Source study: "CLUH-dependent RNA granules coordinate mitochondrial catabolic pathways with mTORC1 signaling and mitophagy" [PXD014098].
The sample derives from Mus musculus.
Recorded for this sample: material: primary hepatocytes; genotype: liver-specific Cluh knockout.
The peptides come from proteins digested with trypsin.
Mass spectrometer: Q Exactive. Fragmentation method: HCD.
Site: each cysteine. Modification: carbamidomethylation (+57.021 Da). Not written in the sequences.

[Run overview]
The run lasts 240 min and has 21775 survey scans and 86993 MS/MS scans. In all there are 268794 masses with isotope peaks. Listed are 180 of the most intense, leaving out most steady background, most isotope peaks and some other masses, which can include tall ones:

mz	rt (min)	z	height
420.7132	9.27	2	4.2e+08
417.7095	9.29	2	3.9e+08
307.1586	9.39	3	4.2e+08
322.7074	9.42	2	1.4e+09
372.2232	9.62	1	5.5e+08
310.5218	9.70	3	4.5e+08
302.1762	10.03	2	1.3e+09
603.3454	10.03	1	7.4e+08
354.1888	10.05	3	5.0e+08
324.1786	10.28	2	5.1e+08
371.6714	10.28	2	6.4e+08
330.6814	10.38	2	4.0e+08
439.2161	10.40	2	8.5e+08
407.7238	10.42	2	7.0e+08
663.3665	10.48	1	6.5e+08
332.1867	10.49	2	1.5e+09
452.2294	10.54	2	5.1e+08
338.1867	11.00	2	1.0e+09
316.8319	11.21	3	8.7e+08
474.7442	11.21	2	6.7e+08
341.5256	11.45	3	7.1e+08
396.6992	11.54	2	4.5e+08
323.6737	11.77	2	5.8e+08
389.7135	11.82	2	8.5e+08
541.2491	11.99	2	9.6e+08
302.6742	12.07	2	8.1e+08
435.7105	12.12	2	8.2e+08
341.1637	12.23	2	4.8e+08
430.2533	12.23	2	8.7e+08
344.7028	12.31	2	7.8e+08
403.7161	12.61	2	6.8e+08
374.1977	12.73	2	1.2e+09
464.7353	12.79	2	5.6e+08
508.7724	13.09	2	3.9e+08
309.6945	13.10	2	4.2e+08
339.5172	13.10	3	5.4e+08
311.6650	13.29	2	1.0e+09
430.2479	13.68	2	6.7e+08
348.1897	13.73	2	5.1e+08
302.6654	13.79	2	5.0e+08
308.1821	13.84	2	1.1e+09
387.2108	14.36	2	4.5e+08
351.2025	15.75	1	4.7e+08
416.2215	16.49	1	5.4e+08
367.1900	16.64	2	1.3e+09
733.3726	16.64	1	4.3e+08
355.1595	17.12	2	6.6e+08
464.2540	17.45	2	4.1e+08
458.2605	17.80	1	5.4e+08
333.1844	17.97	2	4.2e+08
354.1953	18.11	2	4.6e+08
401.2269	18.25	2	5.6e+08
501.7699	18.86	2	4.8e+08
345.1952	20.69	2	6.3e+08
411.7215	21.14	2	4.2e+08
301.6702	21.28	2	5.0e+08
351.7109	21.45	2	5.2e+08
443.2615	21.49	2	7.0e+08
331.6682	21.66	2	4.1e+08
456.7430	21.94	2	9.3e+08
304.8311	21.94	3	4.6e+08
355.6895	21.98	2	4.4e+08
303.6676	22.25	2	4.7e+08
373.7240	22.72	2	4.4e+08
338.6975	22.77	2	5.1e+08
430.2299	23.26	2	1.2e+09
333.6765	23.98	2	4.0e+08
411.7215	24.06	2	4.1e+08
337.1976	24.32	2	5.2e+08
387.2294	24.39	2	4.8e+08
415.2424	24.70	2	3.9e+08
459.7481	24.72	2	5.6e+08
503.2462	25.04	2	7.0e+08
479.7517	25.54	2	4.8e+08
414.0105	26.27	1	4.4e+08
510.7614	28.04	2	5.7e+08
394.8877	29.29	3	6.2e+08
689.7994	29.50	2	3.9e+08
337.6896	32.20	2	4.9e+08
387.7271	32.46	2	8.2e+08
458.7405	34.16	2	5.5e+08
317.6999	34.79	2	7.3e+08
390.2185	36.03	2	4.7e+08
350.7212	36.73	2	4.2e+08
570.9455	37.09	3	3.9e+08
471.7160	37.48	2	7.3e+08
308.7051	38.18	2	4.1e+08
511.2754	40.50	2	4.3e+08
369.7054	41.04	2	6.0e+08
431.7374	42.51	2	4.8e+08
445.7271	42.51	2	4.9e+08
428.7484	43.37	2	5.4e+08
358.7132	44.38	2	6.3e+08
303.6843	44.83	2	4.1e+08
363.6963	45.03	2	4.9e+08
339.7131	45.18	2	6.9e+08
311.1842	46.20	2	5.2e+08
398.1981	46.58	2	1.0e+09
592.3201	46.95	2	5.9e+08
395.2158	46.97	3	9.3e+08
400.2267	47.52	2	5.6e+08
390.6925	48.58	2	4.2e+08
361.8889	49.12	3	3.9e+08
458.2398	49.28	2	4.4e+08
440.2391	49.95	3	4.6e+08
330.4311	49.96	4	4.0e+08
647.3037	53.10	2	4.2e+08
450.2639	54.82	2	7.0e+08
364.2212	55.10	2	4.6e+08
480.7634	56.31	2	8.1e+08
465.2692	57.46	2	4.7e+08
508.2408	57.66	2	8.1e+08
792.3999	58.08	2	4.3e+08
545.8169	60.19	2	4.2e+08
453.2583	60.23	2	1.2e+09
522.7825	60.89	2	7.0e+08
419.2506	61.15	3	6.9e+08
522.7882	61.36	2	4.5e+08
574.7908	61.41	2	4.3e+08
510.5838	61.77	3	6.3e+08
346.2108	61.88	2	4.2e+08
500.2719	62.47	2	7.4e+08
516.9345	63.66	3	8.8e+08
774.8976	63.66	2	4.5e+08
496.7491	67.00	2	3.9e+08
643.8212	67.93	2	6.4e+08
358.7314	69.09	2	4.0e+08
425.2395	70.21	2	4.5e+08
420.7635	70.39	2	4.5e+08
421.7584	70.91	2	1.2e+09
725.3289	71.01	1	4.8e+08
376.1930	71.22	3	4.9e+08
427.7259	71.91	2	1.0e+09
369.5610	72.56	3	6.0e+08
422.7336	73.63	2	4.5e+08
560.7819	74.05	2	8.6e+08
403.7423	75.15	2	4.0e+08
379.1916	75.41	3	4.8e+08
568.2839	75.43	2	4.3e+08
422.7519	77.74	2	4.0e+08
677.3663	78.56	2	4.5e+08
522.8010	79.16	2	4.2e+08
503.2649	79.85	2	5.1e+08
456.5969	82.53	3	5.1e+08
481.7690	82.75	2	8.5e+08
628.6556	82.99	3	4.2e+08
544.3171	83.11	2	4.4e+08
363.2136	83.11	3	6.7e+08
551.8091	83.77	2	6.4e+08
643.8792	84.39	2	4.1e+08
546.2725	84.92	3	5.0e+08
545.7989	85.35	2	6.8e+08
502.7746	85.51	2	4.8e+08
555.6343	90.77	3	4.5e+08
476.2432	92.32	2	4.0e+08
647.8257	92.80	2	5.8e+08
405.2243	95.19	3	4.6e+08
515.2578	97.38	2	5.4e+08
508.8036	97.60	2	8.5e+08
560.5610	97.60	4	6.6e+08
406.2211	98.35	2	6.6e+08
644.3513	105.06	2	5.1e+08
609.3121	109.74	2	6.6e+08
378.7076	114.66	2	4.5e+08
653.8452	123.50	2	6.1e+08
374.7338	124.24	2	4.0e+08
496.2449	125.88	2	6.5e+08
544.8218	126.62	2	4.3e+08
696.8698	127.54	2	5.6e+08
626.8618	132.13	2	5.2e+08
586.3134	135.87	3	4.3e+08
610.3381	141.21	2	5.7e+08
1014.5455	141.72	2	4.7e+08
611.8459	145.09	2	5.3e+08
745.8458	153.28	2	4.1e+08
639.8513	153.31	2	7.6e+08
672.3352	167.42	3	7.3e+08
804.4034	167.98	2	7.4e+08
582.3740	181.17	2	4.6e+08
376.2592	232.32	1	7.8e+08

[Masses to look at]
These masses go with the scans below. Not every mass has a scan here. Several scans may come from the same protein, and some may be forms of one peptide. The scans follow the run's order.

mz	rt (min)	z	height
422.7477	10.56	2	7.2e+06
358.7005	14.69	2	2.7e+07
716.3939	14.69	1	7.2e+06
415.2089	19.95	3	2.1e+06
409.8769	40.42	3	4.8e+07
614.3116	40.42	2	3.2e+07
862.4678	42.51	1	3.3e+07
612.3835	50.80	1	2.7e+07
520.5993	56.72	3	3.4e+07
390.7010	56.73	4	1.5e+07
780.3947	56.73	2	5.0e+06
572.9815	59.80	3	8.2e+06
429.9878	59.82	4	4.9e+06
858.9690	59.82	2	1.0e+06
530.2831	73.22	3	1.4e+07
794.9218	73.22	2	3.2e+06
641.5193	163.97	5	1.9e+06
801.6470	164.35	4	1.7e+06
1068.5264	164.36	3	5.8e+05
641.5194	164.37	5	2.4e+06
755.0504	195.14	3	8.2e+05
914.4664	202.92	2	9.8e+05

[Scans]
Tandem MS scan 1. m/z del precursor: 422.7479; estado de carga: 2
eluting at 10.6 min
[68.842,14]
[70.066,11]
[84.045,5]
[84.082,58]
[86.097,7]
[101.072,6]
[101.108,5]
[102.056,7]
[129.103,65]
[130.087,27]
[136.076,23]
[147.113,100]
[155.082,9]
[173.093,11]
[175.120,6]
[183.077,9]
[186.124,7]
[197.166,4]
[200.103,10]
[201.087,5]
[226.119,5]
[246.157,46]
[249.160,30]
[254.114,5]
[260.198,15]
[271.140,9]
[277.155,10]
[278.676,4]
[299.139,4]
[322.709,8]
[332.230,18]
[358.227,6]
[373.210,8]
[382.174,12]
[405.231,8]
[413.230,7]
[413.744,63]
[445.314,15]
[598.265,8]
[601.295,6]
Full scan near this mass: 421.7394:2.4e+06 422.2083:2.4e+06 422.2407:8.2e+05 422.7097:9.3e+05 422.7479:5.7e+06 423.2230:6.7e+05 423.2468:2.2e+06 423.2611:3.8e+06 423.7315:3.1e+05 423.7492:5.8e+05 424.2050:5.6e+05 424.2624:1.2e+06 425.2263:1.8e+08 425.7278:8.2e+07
Assignment: EAAQLGKK, 99%
What each peak is:
| m/z | ion |
|---|---|
| 84.045 | immonium E-H2O |
| 84.082 | immonium K-NH3 |
| 86.097 | immonium L/I |
| 101.072 | immonium Q |
| 101.108 | immonium K |
| 102.056 | a1 |
| 129.103 | y1-H2O |
| 130.087 | y1-NH3 |
| 147.113 | y1 |
| 173.093 | a2 |
| 183.077 | b2-H2O |
| 186.124 | int(GK) |
| 200.103 | int(AQ) |
| 201.087 | b2 |
| 254.114 | b3-H2O |
| 271.140 | int(AAQ) |
| 278.676 | y5-NH3++ |
| 322.709 | y6++ |
| 332.230 | y3 |
| 358.227 | y7++ |
| 382.174 | b4-H2O |
| 413.744 | prec-H2O++ |
| 445.314 | y4 |

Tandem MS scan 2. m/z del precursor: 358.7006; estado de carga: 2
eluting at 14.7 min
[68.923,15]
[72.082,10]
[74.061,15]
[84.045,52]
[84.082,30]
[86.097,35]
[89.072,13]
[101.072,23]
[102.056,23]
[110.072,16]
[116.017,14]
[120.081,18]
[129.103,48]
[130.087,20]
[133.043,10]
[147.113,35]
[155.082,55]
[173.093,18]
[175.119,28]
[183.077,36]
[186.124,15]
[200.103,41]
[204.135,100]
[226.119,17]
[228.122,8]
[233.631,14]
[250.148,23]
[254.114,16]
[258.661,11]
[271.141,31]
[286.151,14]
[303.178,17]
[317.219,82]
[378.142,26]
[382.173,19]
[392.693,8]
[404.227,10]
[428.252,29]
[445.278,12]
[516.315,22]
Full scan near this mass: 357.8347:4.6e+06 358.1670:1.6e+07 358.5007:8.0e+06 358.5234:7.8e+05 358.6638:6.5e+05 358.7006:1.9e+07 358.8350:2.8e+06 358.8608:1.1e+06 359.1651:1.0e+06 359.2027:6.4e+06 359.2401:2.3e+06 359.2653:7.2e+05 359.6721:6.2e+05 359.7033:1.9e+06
Relative to scan 1, this peptide measures about 128.09 Da lighter. Recurring here: scan 1's y1. Moved by the same mass, divided by the ion's charge: scan 1's y3 to 204.135 (y2 here), y4 to 317.219 (y3 here), y6++ to 258.661 (y5++ here).
Assignment: EAAQLGK, 99%
What each peak is:
| m/z | ion |
|---|---|
| 84.045 | immonium E-H2O |
| 84.082 | immonium K-NH3 |
| 86.097 | immonium L/I |
| 101.072 | immonium Q |
| 102.056 | a1 |
| 129.103 | y1-H2O |
| 130.087 | y1-NH3 |
| 147.113 | y1 |
| 173.093 | a2 |
| 183.077 | b2-H2O |
| 186.124 | y2-H2O |
| 200.103 | int(AQ) |
| 204.135 | y2 |
| 250.148 | y5-NH3++ |
| 254.114 | b3-H2O |
| 258.661 | y5++ |
| 271.141 | int(AAQ) |
| 317.219 | y3 |
| 382.173 | b4-H2O |
| 428.252 | y4-NH3 |
| 445.278 | y4 |
| 516.315 | y5 |

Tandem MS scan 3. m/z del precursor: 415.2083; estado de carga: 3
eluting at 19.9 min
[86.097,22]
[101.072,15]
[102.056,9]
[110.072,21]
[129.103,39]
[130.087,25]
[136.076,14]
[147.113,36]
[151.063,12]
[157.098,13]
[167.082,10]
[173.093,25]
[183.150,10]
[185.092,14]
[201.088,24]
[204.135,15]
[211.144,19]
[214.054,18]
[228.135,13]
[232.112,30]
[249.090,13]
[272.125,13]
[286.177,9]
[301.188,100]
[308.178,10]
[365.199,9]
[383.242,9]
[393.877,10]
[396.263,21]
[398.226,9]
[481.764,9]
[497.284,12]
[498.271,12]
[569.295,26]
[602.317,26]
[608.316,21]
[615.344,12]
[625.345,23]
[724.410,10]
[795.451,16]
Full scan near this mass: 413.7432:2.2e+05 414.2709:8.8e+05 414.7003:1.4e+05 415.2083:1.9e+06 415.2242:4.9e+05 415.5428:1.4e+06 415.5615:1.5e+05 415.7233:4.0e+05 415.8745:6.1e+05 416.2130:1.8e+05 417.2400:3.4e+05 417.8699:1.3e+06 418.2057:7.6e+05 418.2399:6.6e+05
Assignment: TM[Oxidation]AEAVQNHVK, 99%
What each peak is:
| m/z | ion |
|---|---|
| 101.072 | immonium Q |
| 102.056 | immonium E |
| 110.072 | immonium H |
| 129.103 | y1-H2O |
| 130.087 | y1-NH3 |
| 147.113 | y1 |
| 185.092 | b2-CH4SO |
| 249.090 | b2 |
| 272.125 | int(AEA) |
| 383.242 | y3 |
| 393.877 | prec-CH4SO+++ |
| 398.226 | y7++ |
| 497.284 | y4 |
| 498.271 | y9++ |
| 608.316 | y5-NH3 |
| 625.345 | y5 |
| 724.410 | y6 |
| 795.451 | y7 |

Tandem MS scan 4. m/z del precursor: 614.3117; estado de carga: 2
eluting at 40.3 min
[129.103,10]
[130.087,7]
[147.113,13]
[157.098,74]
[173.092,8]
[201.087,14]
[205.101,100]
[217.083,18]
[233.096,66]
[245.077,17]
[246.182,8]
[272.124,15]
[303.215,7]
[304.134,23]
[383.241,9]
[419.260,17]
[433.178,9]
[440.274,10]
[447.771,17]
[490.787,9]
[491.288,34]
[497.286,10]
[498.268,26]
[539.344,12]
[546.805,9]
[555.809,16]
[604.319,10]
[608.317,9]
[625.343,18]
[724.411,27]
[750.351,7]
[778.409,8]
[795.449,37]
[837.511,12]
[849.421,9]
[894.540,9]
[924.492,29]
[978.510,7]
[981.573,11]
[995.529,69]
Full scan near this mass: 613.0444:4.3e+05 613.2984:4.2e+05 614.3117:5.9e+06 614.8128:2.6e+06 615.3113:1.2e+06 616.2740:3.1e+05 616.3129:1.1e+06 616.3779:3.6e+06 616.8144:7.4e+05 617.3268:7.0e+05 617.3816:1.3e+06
Relative to scan 3, this peptide measures about 15.99 Da lighter. The peaks in common include scan 3's y1, y3, y4, y5, y6, y7 and y9++. Shifted by that mass: that scan's b2 to 233.096.
Assignment: TMAEAVQNHVK, 99%
What each peak is:
| m/z | ion |
|---|---|
| 129.103 | y1-H2O |
| 130.087 | y1-NH3 |
| 147.113 | y1 |
| 173.092 | int(AE-CO) |
| 201.087 | int(AE) |
| 205.101 | a2 |
| 233.096 | b2 |
| 246.182 | y2 |
| 272.124 | int(AEA) |
| 304.134 | b3 |
| 383.241 | y3 |
| 433.178 | b4 |
| 497.286 | y4 |
| 498.268 | y9++ |
| 608.317 | y5-NH3 |
| 625.343 | y5 |
| 724.411 | y6 |
| 795.449 | y7 |
| 924.492 | y8 |
| 978.510 | y9-NH3 |
| 995.529 | y9 |

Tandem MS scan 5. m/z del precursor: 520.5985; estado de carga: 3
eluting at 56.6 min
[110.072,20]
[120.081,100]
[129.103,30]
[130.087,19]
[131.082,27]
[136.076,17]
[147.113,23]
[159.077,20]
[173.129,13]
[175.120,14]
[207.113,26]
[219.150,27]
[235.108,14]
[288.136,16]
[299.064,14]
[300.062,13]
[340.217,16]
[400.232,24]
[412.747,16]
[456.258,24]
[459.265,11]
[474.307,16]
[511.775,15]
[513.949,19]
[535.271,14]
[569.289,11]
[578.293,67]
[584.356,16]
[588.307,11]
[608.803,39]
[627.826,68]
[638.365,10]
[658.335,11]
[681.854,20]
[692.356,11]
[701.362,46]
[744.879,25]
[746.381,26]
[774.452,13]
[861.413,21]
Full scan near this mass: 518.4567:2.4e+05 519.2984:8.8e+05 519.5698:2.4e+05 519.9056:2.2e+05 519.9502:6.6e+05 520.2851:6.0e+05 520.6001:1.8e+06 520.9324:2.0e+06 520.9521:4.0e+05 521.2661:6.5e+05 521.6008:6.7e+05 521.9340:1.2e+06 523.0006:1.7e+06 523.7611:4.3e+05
Assignment: ASFVDEHTVRGVDK, 99%
What each peak is:
| m/z | ion |
|---|---|
| 110.072 | immonium H |
| 120.081 | immonium F |
| 129.103 | y1-H2O |
| 130.087 | y1-NH3 |
| 131.082 | a2 |
| 147.113 | y1 |
| 159.077 | b2 |
| 207.113 | int(SF-CO) |
| 235.108 | int(SF) |
| 288.136 | b3-H2O |
| 456.258 | y8++ |
| 511.775 | y9-H2O++ |
| 569.289 | y10-H2O++ |
| 578.293 | y10++ |
| 627.826 | y11++ |
| 692.356 | y12-H2O++ |
| 701.362 | y12++ |
| 744.879 | y13++ |
| 774.452 | y7 |

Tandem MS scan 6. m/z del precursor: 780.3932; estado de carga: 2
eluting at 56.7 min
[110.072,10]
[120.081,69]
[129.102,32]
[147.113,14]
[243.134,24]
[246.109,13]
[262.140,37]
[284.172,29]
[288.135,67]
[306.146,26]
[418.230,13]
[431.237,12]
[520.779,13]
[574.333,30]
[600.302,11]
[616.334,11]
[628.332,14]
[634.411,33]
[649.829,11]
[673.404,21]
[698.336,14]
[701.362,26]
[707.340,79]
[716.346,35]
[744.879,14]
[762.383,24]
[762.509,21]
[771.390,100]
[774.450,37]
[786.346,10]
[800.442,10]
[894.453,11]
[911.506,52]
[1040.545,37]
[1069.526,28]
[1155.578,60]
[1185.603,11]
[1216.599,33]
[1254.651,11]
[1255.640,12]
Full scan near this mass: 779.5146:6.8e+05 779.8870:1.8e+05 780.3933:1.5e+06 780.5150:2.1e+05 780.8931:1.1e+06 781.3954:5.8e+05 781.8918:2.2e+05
The same neutral mass as scan 5, in a different charge state and at about the same time. Recurring here: that scan's y1, y7, y12++ and y13++.
Assignment: ASFVDEHTVRGVDK, 99%
What each peak is:
| m/z | ion |
|---|---|
| 110.072 | immonium H |
| 120.081 | immonium F |
| 129.102 | y1-H2O |
| 147.113 | y1 |
| 262.140 | y2 |
| 288.135 | b3-H2O |
| 306.146 | b3 |
| 418.230 | y4 |
| 520.779 | y9++ |
| 574.333 | y5 |
| 600.302 | b11++ |
| 649.829 | b12++ |
| 673.404 | y6 |
| 698.336 | b13-H2O++ |
| 701.362 | y12++ |
| 707.340 | b13++ |
| 744.879 | y13++ |
| 771.390 | prec-H2O++ |
| 774.450 | y7 |
| 786.346 | b7 |
| 911.506 | y8 |
| 1040.545 | y9 |
| 1155.578 | y10 |
| 1254.651 | y11 |

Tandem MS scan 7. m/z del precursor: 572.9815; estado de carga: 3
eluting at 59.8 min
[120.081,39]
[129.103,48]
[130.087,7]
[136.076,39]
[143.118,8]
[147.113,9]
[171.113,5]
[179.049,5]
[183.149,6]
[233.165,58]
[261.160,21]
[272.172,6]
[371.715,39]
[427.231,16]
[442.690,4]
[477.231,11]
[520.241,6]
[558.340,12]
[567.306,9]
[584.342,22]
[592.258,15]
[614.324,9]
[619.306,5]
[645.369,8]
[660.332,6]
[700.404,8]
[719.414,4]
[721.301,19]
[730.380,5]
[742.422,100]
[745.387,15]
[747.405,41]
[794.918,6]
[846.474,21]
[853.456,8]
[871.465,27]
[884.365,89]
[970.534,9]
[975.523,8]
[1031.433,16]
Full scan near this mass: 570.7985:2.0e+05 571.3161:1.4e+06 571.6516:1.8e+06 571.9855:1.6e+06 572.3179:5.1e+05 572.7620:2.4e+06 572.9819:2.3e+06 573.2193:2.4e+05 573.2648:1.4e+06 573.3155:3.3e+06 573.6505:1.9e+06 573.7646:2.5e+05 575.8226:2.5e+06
Assignment: KVAVADYVEPSPRGTK, 99%
What each peak is:
| m/z | ion |
|---|---|
| 129.103 | y1-H2O |
| 130.087 | y1-NH3 |
| 136.076 | immonium Y |
| 143.118 | int(VA-CO) |
| 147.113 | y1 |
| 171.113 | int(VA) |
| 371.715 | y7++ |
| 427.231 | y8-H2O++ |
| 558.340 | y5 |
| 567.306 | y10++ |
| 584.342 | b6 |
| 645.369 | y6 |
| 660.332 | y12++ |
| 719.414 | a7 |
| 730.380 | b7-NH3 |
| 742.422 | y7 |
| 745.387 | y14++ |
| 747.405 | b7 |
| 794.918 | y15++ |
| 846.474 | b8 |
| 853.456 | y8-H2O |
| 871.465 | y8 |
| 970.534 | y9 |
| 975.523 | b9 |
Likely also present: LFYEDGSGEK [z=2] - b2 261.160, y5 477.231, y6 592.258, y7 721.301, y8 884.365, y9 1031.433

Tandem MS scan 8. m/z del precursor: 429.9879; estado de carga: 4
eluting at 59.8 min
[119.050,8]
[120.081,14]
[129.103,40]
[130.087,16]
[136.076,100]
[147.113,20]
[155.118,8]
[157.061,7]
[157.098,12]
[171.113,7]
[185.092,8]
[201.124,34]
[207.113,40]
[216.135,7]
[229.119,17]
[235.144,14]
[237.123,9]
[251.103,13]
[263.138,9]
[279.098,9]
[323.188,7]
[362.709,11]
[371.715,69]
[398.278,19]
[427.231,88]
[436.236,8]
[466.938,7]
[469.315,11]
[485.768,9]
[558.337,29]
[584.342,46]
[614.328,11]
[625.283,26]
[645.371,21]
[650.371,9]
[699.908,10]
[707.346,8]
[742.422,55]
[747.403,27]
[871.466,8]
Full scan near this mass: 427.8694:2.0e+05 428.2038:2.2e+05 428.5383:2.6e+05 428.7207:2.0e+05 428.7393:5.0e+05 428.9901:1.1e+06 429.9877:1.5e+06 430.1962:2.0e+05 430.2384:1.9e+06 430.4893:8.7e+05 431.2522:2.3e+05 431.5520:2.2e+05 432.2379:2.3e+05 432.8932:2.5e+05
The same neutral mass as scan 7, at another charge and at about the same time. Recurring here: scan 7's b6, b7, y1, y5, y6, y7, y7++ and y8.
Assignment: KVAVADYVEPSPRGTK, 99%
What each peak is:
| m/z | ion |
|---|---|
| 129.103 | y1-H2O |
| 130.087 | y1-NH3 |
| 136.076 | immonium Y |
| 147.113 | y1 |
| 157.098 | int(PS-CO) |
| 171.113 | int(VA) |
| 185.092 | int(PS) |
| 201.124 | int(VE-CO) |
| 229.119 | int(VE) |
| 235.144 | int(YV-CO) |
| 251.103 | int(DY-CO) |
| 263.138 | int(YV) |
| 279.098 | int(DY) |
| 323.188 | y6++ |
| 362.709 | y7-H2O++ |
| 371.715 | y7++ |
| 398.278 | b4 |
| 427.231 | y8-H2O++ |
| 436.236 | y8++ |
| 469.315 | b5 |
| 485.768 | y9++ |
| 558.337 | y5 |
| 584.342 | b6 |
| 645.371 | y6 |
| 742.422 | y7 |
| 747.403 | b7 |
| 871.466 | y8 |

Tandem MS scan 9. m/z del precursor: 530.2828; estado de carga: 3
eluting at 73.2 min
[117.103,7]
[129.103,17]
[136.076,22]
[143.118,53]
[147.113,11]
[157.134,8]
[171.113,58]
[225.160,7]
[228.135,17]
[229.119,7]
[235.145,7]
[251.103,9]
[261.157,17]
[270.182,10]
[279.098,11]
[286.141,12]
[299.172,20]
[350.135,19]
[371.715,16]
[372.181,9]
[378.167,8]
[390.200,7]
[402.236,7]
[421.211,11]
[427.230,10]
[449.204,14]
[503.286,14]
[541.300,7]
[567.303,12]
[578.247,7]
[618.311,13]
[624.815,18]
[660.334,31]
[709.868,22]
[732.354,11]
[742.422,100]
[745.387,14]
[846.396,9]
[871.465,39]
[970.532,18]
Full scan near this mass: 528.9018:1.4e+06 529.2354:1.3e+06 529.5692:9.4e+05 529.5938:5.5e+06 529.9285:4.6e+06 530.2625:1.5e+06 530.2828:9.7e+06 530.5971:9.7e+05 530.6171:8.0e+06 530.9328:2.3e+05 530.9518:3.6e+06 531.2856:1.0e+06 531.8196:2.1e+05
Against scan 8, the neutral mass is about 128.10 Da lighter. Shared peaks include that scan's y1, y7, y7++ and y8. Moved by the same mass: scan 8's b4 to 270.182 (b3 here).
Assignment: VAVADYVEPSPRGTK, 99%
What each peak is:
| m/z | ion |
|---|---|
| 129.103 | y1-H2O |
| 136.076 | immonium Y |
| 143.118 | a2 |
| 147.113 | y1 |
| 171.113 | b2 |
| 229.119 | int(VE) |
| 251.103 | int(DY-CO) |
| 270.182 | b3 |
| 279.098 | int(DY) |
| 286.141 | int(VAD) |
| 350.135 | int(ADY) |
| 371.715 | y7++ |
| 378.167 | int(DYV) |
| 427.230 | y8-H2O++ |
| 449.204 | int(VADY) |
| 567.303 | y10++ |
| 624.815 | y11++ |
| 660.334 | y12++ |
| 709.868 | y13++ |
| 742.422 | y7 |
| 745.387 | y14++ |
| 871.465 | y8 |
| 970.532 | y9 |
Likely also present: VQALEEANNDLENK [z=3] - b2 228.135, y2 261.157, b3 299.172, y3 390.200, y4 503.286, b5 541.300, y5 618.311, y6 732.354, y7 846.396

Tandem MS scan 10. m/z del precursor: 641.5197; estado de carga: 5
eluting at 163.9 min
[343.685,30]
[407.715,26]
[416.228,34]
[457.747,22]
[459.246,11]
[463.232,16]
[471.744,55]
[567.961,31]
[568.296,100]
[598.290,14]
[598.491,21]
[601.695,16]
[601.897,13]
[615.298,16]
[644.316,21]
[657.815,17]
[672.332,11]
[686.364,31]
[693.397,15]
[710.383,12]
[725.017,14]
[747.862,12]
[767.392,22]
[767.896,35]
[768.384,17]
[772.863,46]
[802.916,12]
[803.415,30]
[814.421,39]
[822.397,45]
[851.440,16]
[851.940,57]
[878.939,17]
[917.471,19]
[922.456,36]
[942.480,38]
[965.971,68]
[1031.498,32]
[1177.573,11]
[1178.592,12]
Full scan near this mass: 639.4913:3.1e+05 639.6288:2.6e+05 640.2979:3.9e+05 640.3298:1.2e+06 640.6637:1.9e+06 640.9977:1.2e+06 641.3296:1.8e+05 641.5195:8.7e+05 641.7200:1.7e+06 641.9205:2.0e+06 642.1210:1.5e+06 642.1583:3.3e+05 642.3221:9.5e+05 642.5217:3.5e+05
Assignment: SIPLRGFDQQMSSLVTEHMESHGTQFLK, 90%
What each peak is:
| m/z | ion |
|---|---|
| 459.246 | y8++ |
| 644.316 | y17+++ |
| 657.815 | y11++ |
| 672.332 | b12-NH3++ |
| 686.364 | int(PLRGFD) |
| 693.397 | y6 |
| 772.863 | y13++ |
| 822.397 | y14++ |
| 878.939 | y15++ |
| 922.456 | y16++ |
| 965.971 | y17++ |
| 1031.498 | y18++ |
| 1177.573 | y10 |

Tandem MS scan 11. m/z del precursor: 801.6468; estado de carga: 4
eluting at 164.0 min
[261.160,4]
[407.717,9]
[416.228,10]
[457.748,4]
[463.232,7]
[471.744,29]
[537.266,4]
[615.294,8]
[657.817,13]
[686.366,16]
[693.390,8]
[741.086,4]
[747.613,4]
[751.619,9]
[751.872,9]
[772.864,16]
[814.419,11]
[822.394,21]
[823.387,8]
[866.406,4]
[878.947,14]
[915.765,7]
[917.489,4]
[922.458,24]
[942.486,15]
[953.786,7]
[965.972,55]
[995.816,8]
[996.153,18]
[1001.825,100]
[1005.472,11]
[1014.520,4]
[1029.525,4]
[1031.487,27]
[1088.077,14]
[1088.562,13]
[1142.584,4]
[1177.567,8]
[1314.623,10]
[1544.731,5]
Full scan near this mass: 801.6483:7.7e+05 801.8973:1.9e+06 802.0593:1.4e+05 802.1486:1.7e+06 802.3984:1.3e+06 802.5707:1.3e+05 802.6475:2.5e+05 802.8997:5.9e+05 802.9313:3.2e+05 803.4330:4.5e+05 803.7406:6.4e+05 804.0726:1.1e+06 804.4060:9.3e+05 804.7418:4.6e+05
Same neutral mass as scan 10, at another charge and at about the same time. The peaks in common include scan 10's y10, y11++, y13++, y14++, y15++, y16++, y17++ and y18++.
Assignment: SIPLRGFDQQMSSLVTEHMESHGTQFLK, 90%
What each peak is:
| m/z | ion |
|---|---|
| 261.160 | int(FL) |
| 615.294 | y16+++ |
| 657.817 | y11++ |
| 686.366 | int(PLRGFD) |
| 693.390 | y6 |
| 751.619 | y26++++ |
| 751.872 | y26++++ M+1 |
| 772.864 | y13++ |
| 822.394 | y14++ |
| 878.947 | y15++ |
| 917.489 | y8 |
| 922.458 | y16++ |
| 965.972 | y17++ |
| 1001.825 | y26+++ |
| 1005.472 | b18-NH3++ |
| 1014.520 | b9 |
| 1031.487 | y18++ |
| 1142.584 | b10 |
| 1177.567 | y10 |
| 1314.623 | y11 |
| 1544.731 | y13 |

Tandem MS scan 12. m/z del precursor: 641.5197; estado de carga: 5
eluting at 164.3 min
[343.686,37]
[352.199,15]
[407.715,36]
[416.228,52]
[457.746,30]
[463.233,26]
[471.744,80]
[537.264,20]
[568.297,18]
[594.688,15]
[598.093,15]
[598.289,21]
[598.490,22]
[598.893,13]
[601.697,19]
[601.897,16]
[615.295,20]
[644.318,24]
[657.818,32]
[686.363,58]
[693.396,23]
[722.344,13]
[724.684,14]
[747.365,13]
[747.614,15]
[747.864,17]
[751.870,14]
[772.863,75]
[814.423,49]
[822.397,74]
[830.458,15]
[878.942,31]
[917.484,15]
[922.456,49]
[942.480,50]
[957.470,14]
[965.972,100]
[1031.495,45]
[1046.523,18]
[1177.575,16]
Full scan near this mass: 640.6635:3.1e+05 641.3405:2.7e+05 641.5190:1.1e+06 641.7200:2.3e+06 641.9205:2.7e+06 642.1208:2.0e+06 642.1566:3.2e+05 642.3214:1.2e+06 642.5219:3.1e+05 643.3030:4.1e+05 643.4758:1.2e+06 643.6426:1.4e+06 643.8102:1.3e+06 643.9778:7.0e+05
The same precursor as scan 10 and at about the same time. Recurring here: scan 10's y11++, y13++, y14++, y15++, y16++, y17++, y17+++ and y18++.
Assignment: SIPLRGFDQQMSSLVTEHMESHGTQFLK, 90%
What each peak is:
| m/z | ion |
|---|---|
| 644.318 | y17+++ |
| 657.818 | y11++ |
| 686.363 | int(PLRGFD) |
| 693.396 | y6 |
| 722.344 | y12++ |
| 772.863 | y13++ |
| 822.397 | y14++ |
| 830.458 | y7 |
| 878.942 | y15++ |
| 917.484 | y8 |
| 922.456 | y16++ |
| 957.470 | y17-NH3++ |
| 965.972 | y17++ |
| 1031.495 | y18++ |
| 1046.523 | y9 |
| 1177.575 | y10 |

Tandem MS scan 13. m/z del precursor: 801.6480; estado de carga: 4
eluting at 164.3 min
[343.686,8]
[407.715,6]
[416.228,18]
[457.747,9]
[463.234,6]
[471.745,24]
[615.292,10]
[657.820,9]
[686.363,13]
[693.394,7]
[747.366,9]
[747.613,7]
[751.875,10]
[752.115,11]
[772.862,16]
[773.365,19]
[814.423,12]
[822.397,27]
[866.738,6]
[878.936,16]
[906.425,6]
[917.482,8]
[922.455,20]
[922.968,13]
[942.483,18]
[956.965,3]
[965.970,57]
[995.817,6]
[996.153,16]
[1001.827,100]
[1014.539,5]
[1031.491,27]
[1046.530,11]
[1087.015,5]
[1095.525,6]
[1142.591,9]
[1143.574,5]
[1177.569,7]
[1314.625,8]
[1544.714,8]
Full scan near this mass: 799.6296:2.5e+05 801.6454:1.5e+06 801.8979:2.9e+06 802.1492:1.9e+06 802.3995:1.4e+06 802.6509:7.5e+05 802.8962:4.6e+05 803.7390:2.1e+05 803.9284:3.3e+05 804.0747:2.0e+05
Same neutral mass as scan 10, in a different charge state and at about the same time. The peaks in common include that scan's y10, y11++, y13++, y14++, y15++, y16++, y17++ and y18++.
Assignment: SIPLRGFDQQMSSLVTEHMESHGTQFLK, 99%
What each peak is:
| m/z | ion |
|---|---|
| 657.820 | y11++ |
| 686.363 | int(PLRGFD) |
| 693.394 | y6 |
| 772.862 | y13++ |
| 773.365 | y20+++ |
| 822.397 | y14++ |
| 878.936 | y15++ |
| 917.482 | y8 |
| 922.455 | y16++ |
| 956.965 | y17-H2O++ |
| 965.970 | y17++ |
| 1001.827 | y26+++ |
| 1014.539 | b9 |
| 1031.491 | y18++ |
| 1046.530 | y9 |
| 1087.015 | y19-NH3++ |
| 1095.525 | y19++ |
| 1142.591 | b10 |
| 1177.569 | y10 |
| 1314.625 | y11 |
| 1544.714 | y13 |

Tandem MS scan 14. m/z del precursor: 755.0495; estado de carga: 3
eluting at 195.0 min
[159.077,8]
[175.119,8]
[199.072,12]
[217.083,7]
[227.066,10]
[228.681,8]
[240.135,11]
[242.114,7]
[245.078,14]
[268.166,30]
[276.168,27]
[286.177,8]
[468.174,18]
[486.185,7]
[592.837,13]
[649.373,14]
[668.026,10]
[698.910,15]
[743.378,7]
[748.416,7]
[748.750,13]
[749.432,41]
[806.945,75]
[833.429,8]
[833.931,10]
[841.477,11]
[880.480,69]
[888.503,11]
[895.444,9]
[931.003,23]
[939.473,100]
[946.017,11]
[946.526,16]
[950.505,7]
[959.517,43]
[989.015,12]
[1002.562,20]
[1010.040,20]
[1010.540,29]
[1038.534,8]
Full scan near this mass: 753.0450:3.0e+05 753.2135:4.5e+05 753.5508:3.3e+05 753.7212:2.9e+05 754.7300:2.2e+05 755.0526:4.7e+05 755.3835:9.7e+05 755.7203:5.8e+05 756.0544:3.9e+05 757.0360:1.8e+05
Assignment: EDTGTFDTVLWAIGRVPETR, 99%
What each peak is:
| m/z | ion |
|---|---|
| 159.077 | int(TG) |
| 175.119 | y1 |
| 217.083 | a2 |
| 227.066 | b2-H2O |
| 245.078 | b2 |
| 276.168 | y2 |
| 486.185 | b5-H2O |
| 592.837 | y10++ |
| 649.373 | y11++ |
| 698.910 | y12++ |
| 749.432 | y13++ |
| 806.945 | y14++ |
| 880.480 | y15++ |
| 931.003 | y16++ |
| 950.505 | y17-H2O++ |
| 959.517 | y17++ |
| 1010.040 | y18++ |
| 1010.540 | y18++ M+1 |

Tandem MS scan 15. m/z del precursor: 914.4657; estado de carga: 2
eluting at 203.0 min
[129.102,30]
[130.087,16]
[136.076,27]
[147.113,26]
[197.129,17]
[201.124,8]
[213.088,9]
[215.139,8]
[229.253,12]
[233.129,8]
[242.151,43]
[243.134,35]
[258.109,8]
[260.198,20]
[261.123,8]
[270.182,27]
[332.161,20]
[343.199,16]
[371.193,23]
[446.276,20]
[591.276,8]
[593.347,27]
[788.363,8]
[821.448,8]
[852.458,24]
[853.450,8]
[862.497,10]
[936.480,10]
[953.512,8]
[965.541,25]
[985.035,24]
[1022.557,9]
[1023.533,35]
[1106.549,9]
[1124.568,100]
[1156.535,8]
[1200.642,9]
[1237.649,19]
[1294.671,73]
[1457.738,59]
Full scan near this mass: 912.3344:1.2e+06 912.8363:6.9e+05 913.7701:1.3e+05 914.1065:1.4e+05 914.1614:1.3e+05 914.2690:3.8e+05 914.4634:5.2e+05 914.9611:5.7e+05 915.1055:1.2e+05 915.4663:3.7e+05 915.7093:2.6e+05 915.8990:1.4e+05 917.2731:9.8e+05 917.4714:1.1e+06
Assignment: GALEYGITSDDIFWLK, 99%
What each peak is:
| m/z | ion |
|---|---|
| 129.102 | y1-H2O |
| 130.087 | y1-NH3 |
| 136.076 | immonium Y |
| 147.113 | y1 |
| 197.129 | int(IT-H2O) |
| 215.139 | int(IT) |
| 242.151 | b3 |
| 243.134 | int(LE) |
| 260.198 | y2 |
| 343.199 | a4 |
| 371.193 | b4 |
| 446.276 | y3 |
| 591.276 | b6 |
| 593.347 | y4 |
| 821.448 | y6 |
| 936.480 | y7 |
| 1106.549 | y9-H2O |
| 1124.568 | y9 |
| 1237.649 | y10 |
| 1294.671 | y11 |
| 1457.738 | y12 |

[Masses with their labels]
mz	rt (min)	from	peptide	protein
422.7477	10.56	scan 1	EAAQLGKK	Txnrd2
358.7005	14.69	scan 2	EAAQLGK	Txnrd2
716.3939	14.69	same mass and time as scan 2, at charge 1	EAAQLGK	Txnrd2
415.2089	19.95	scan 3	TM[Oxidation]AEAVQNHVK	Txnrd2
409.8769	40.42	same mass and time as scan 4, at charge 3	TMAEAVQNHVK	Txnrd2
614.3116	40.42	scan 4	TMAEAVQNHVK	Txnrd2
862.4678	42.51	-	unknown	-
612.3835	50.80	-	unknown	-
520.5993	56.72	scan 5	ASFVDEHTVRGVDK	Txnrd2
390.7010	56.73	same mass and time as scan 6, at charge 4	ASFVDEHTVRGVDK	Txnrd2
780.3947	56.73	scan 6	ASFVDEHTVRGVDK	Txnrd2
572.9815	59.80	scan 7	KVAVADYVEPSPRGTK	Txnrd2
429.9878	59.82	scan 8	KVAVADYVEPSPRGTK	Txnrd2
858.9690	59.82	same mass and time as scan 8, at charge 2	KVAVADYVEPSPRGTK	Txnrd2
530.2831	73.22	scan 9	VAVADYVEPSPRGTK	Txnrd2
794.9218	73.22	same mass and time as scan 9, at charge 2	VAVADYVEPSPRGTK	Txnrd2
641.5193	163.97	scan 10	SIPLRGFDQQMSSLVTEHMESHGTQFLK	Txnrd2
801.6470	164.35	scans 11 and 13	SIPLRGFDQQMSSLVTEHMESHGTQFLK	Txnrd2
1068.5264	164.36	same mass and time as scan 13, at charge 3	SIPLRGFDQQMSSLVTEHMESHGTQFLK	Txnrd2
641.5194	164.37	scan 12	SIPLRGFDQQMSSLVTEHMESHGTQFLK	Txnrd2
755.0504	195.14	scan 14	EDTGTFDTVLWAIGRVPETR	Txnrd2
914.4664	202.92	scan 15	GALEYGITSDDIFWLK	Txnrd2

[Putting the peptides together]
- Scans 1, 2, 3, 4, 5, 6, 7, 8, 9, 10, 11, 12, 13, 14 and 15: 9 peptides of Thioredoxin reductase 2, mitochondrial (Txnrd2, Q9JLT4). These scans cover residues 57-79, 127-137, 159-172, 200-215, 250-277 and 304-323 of its 524 residues.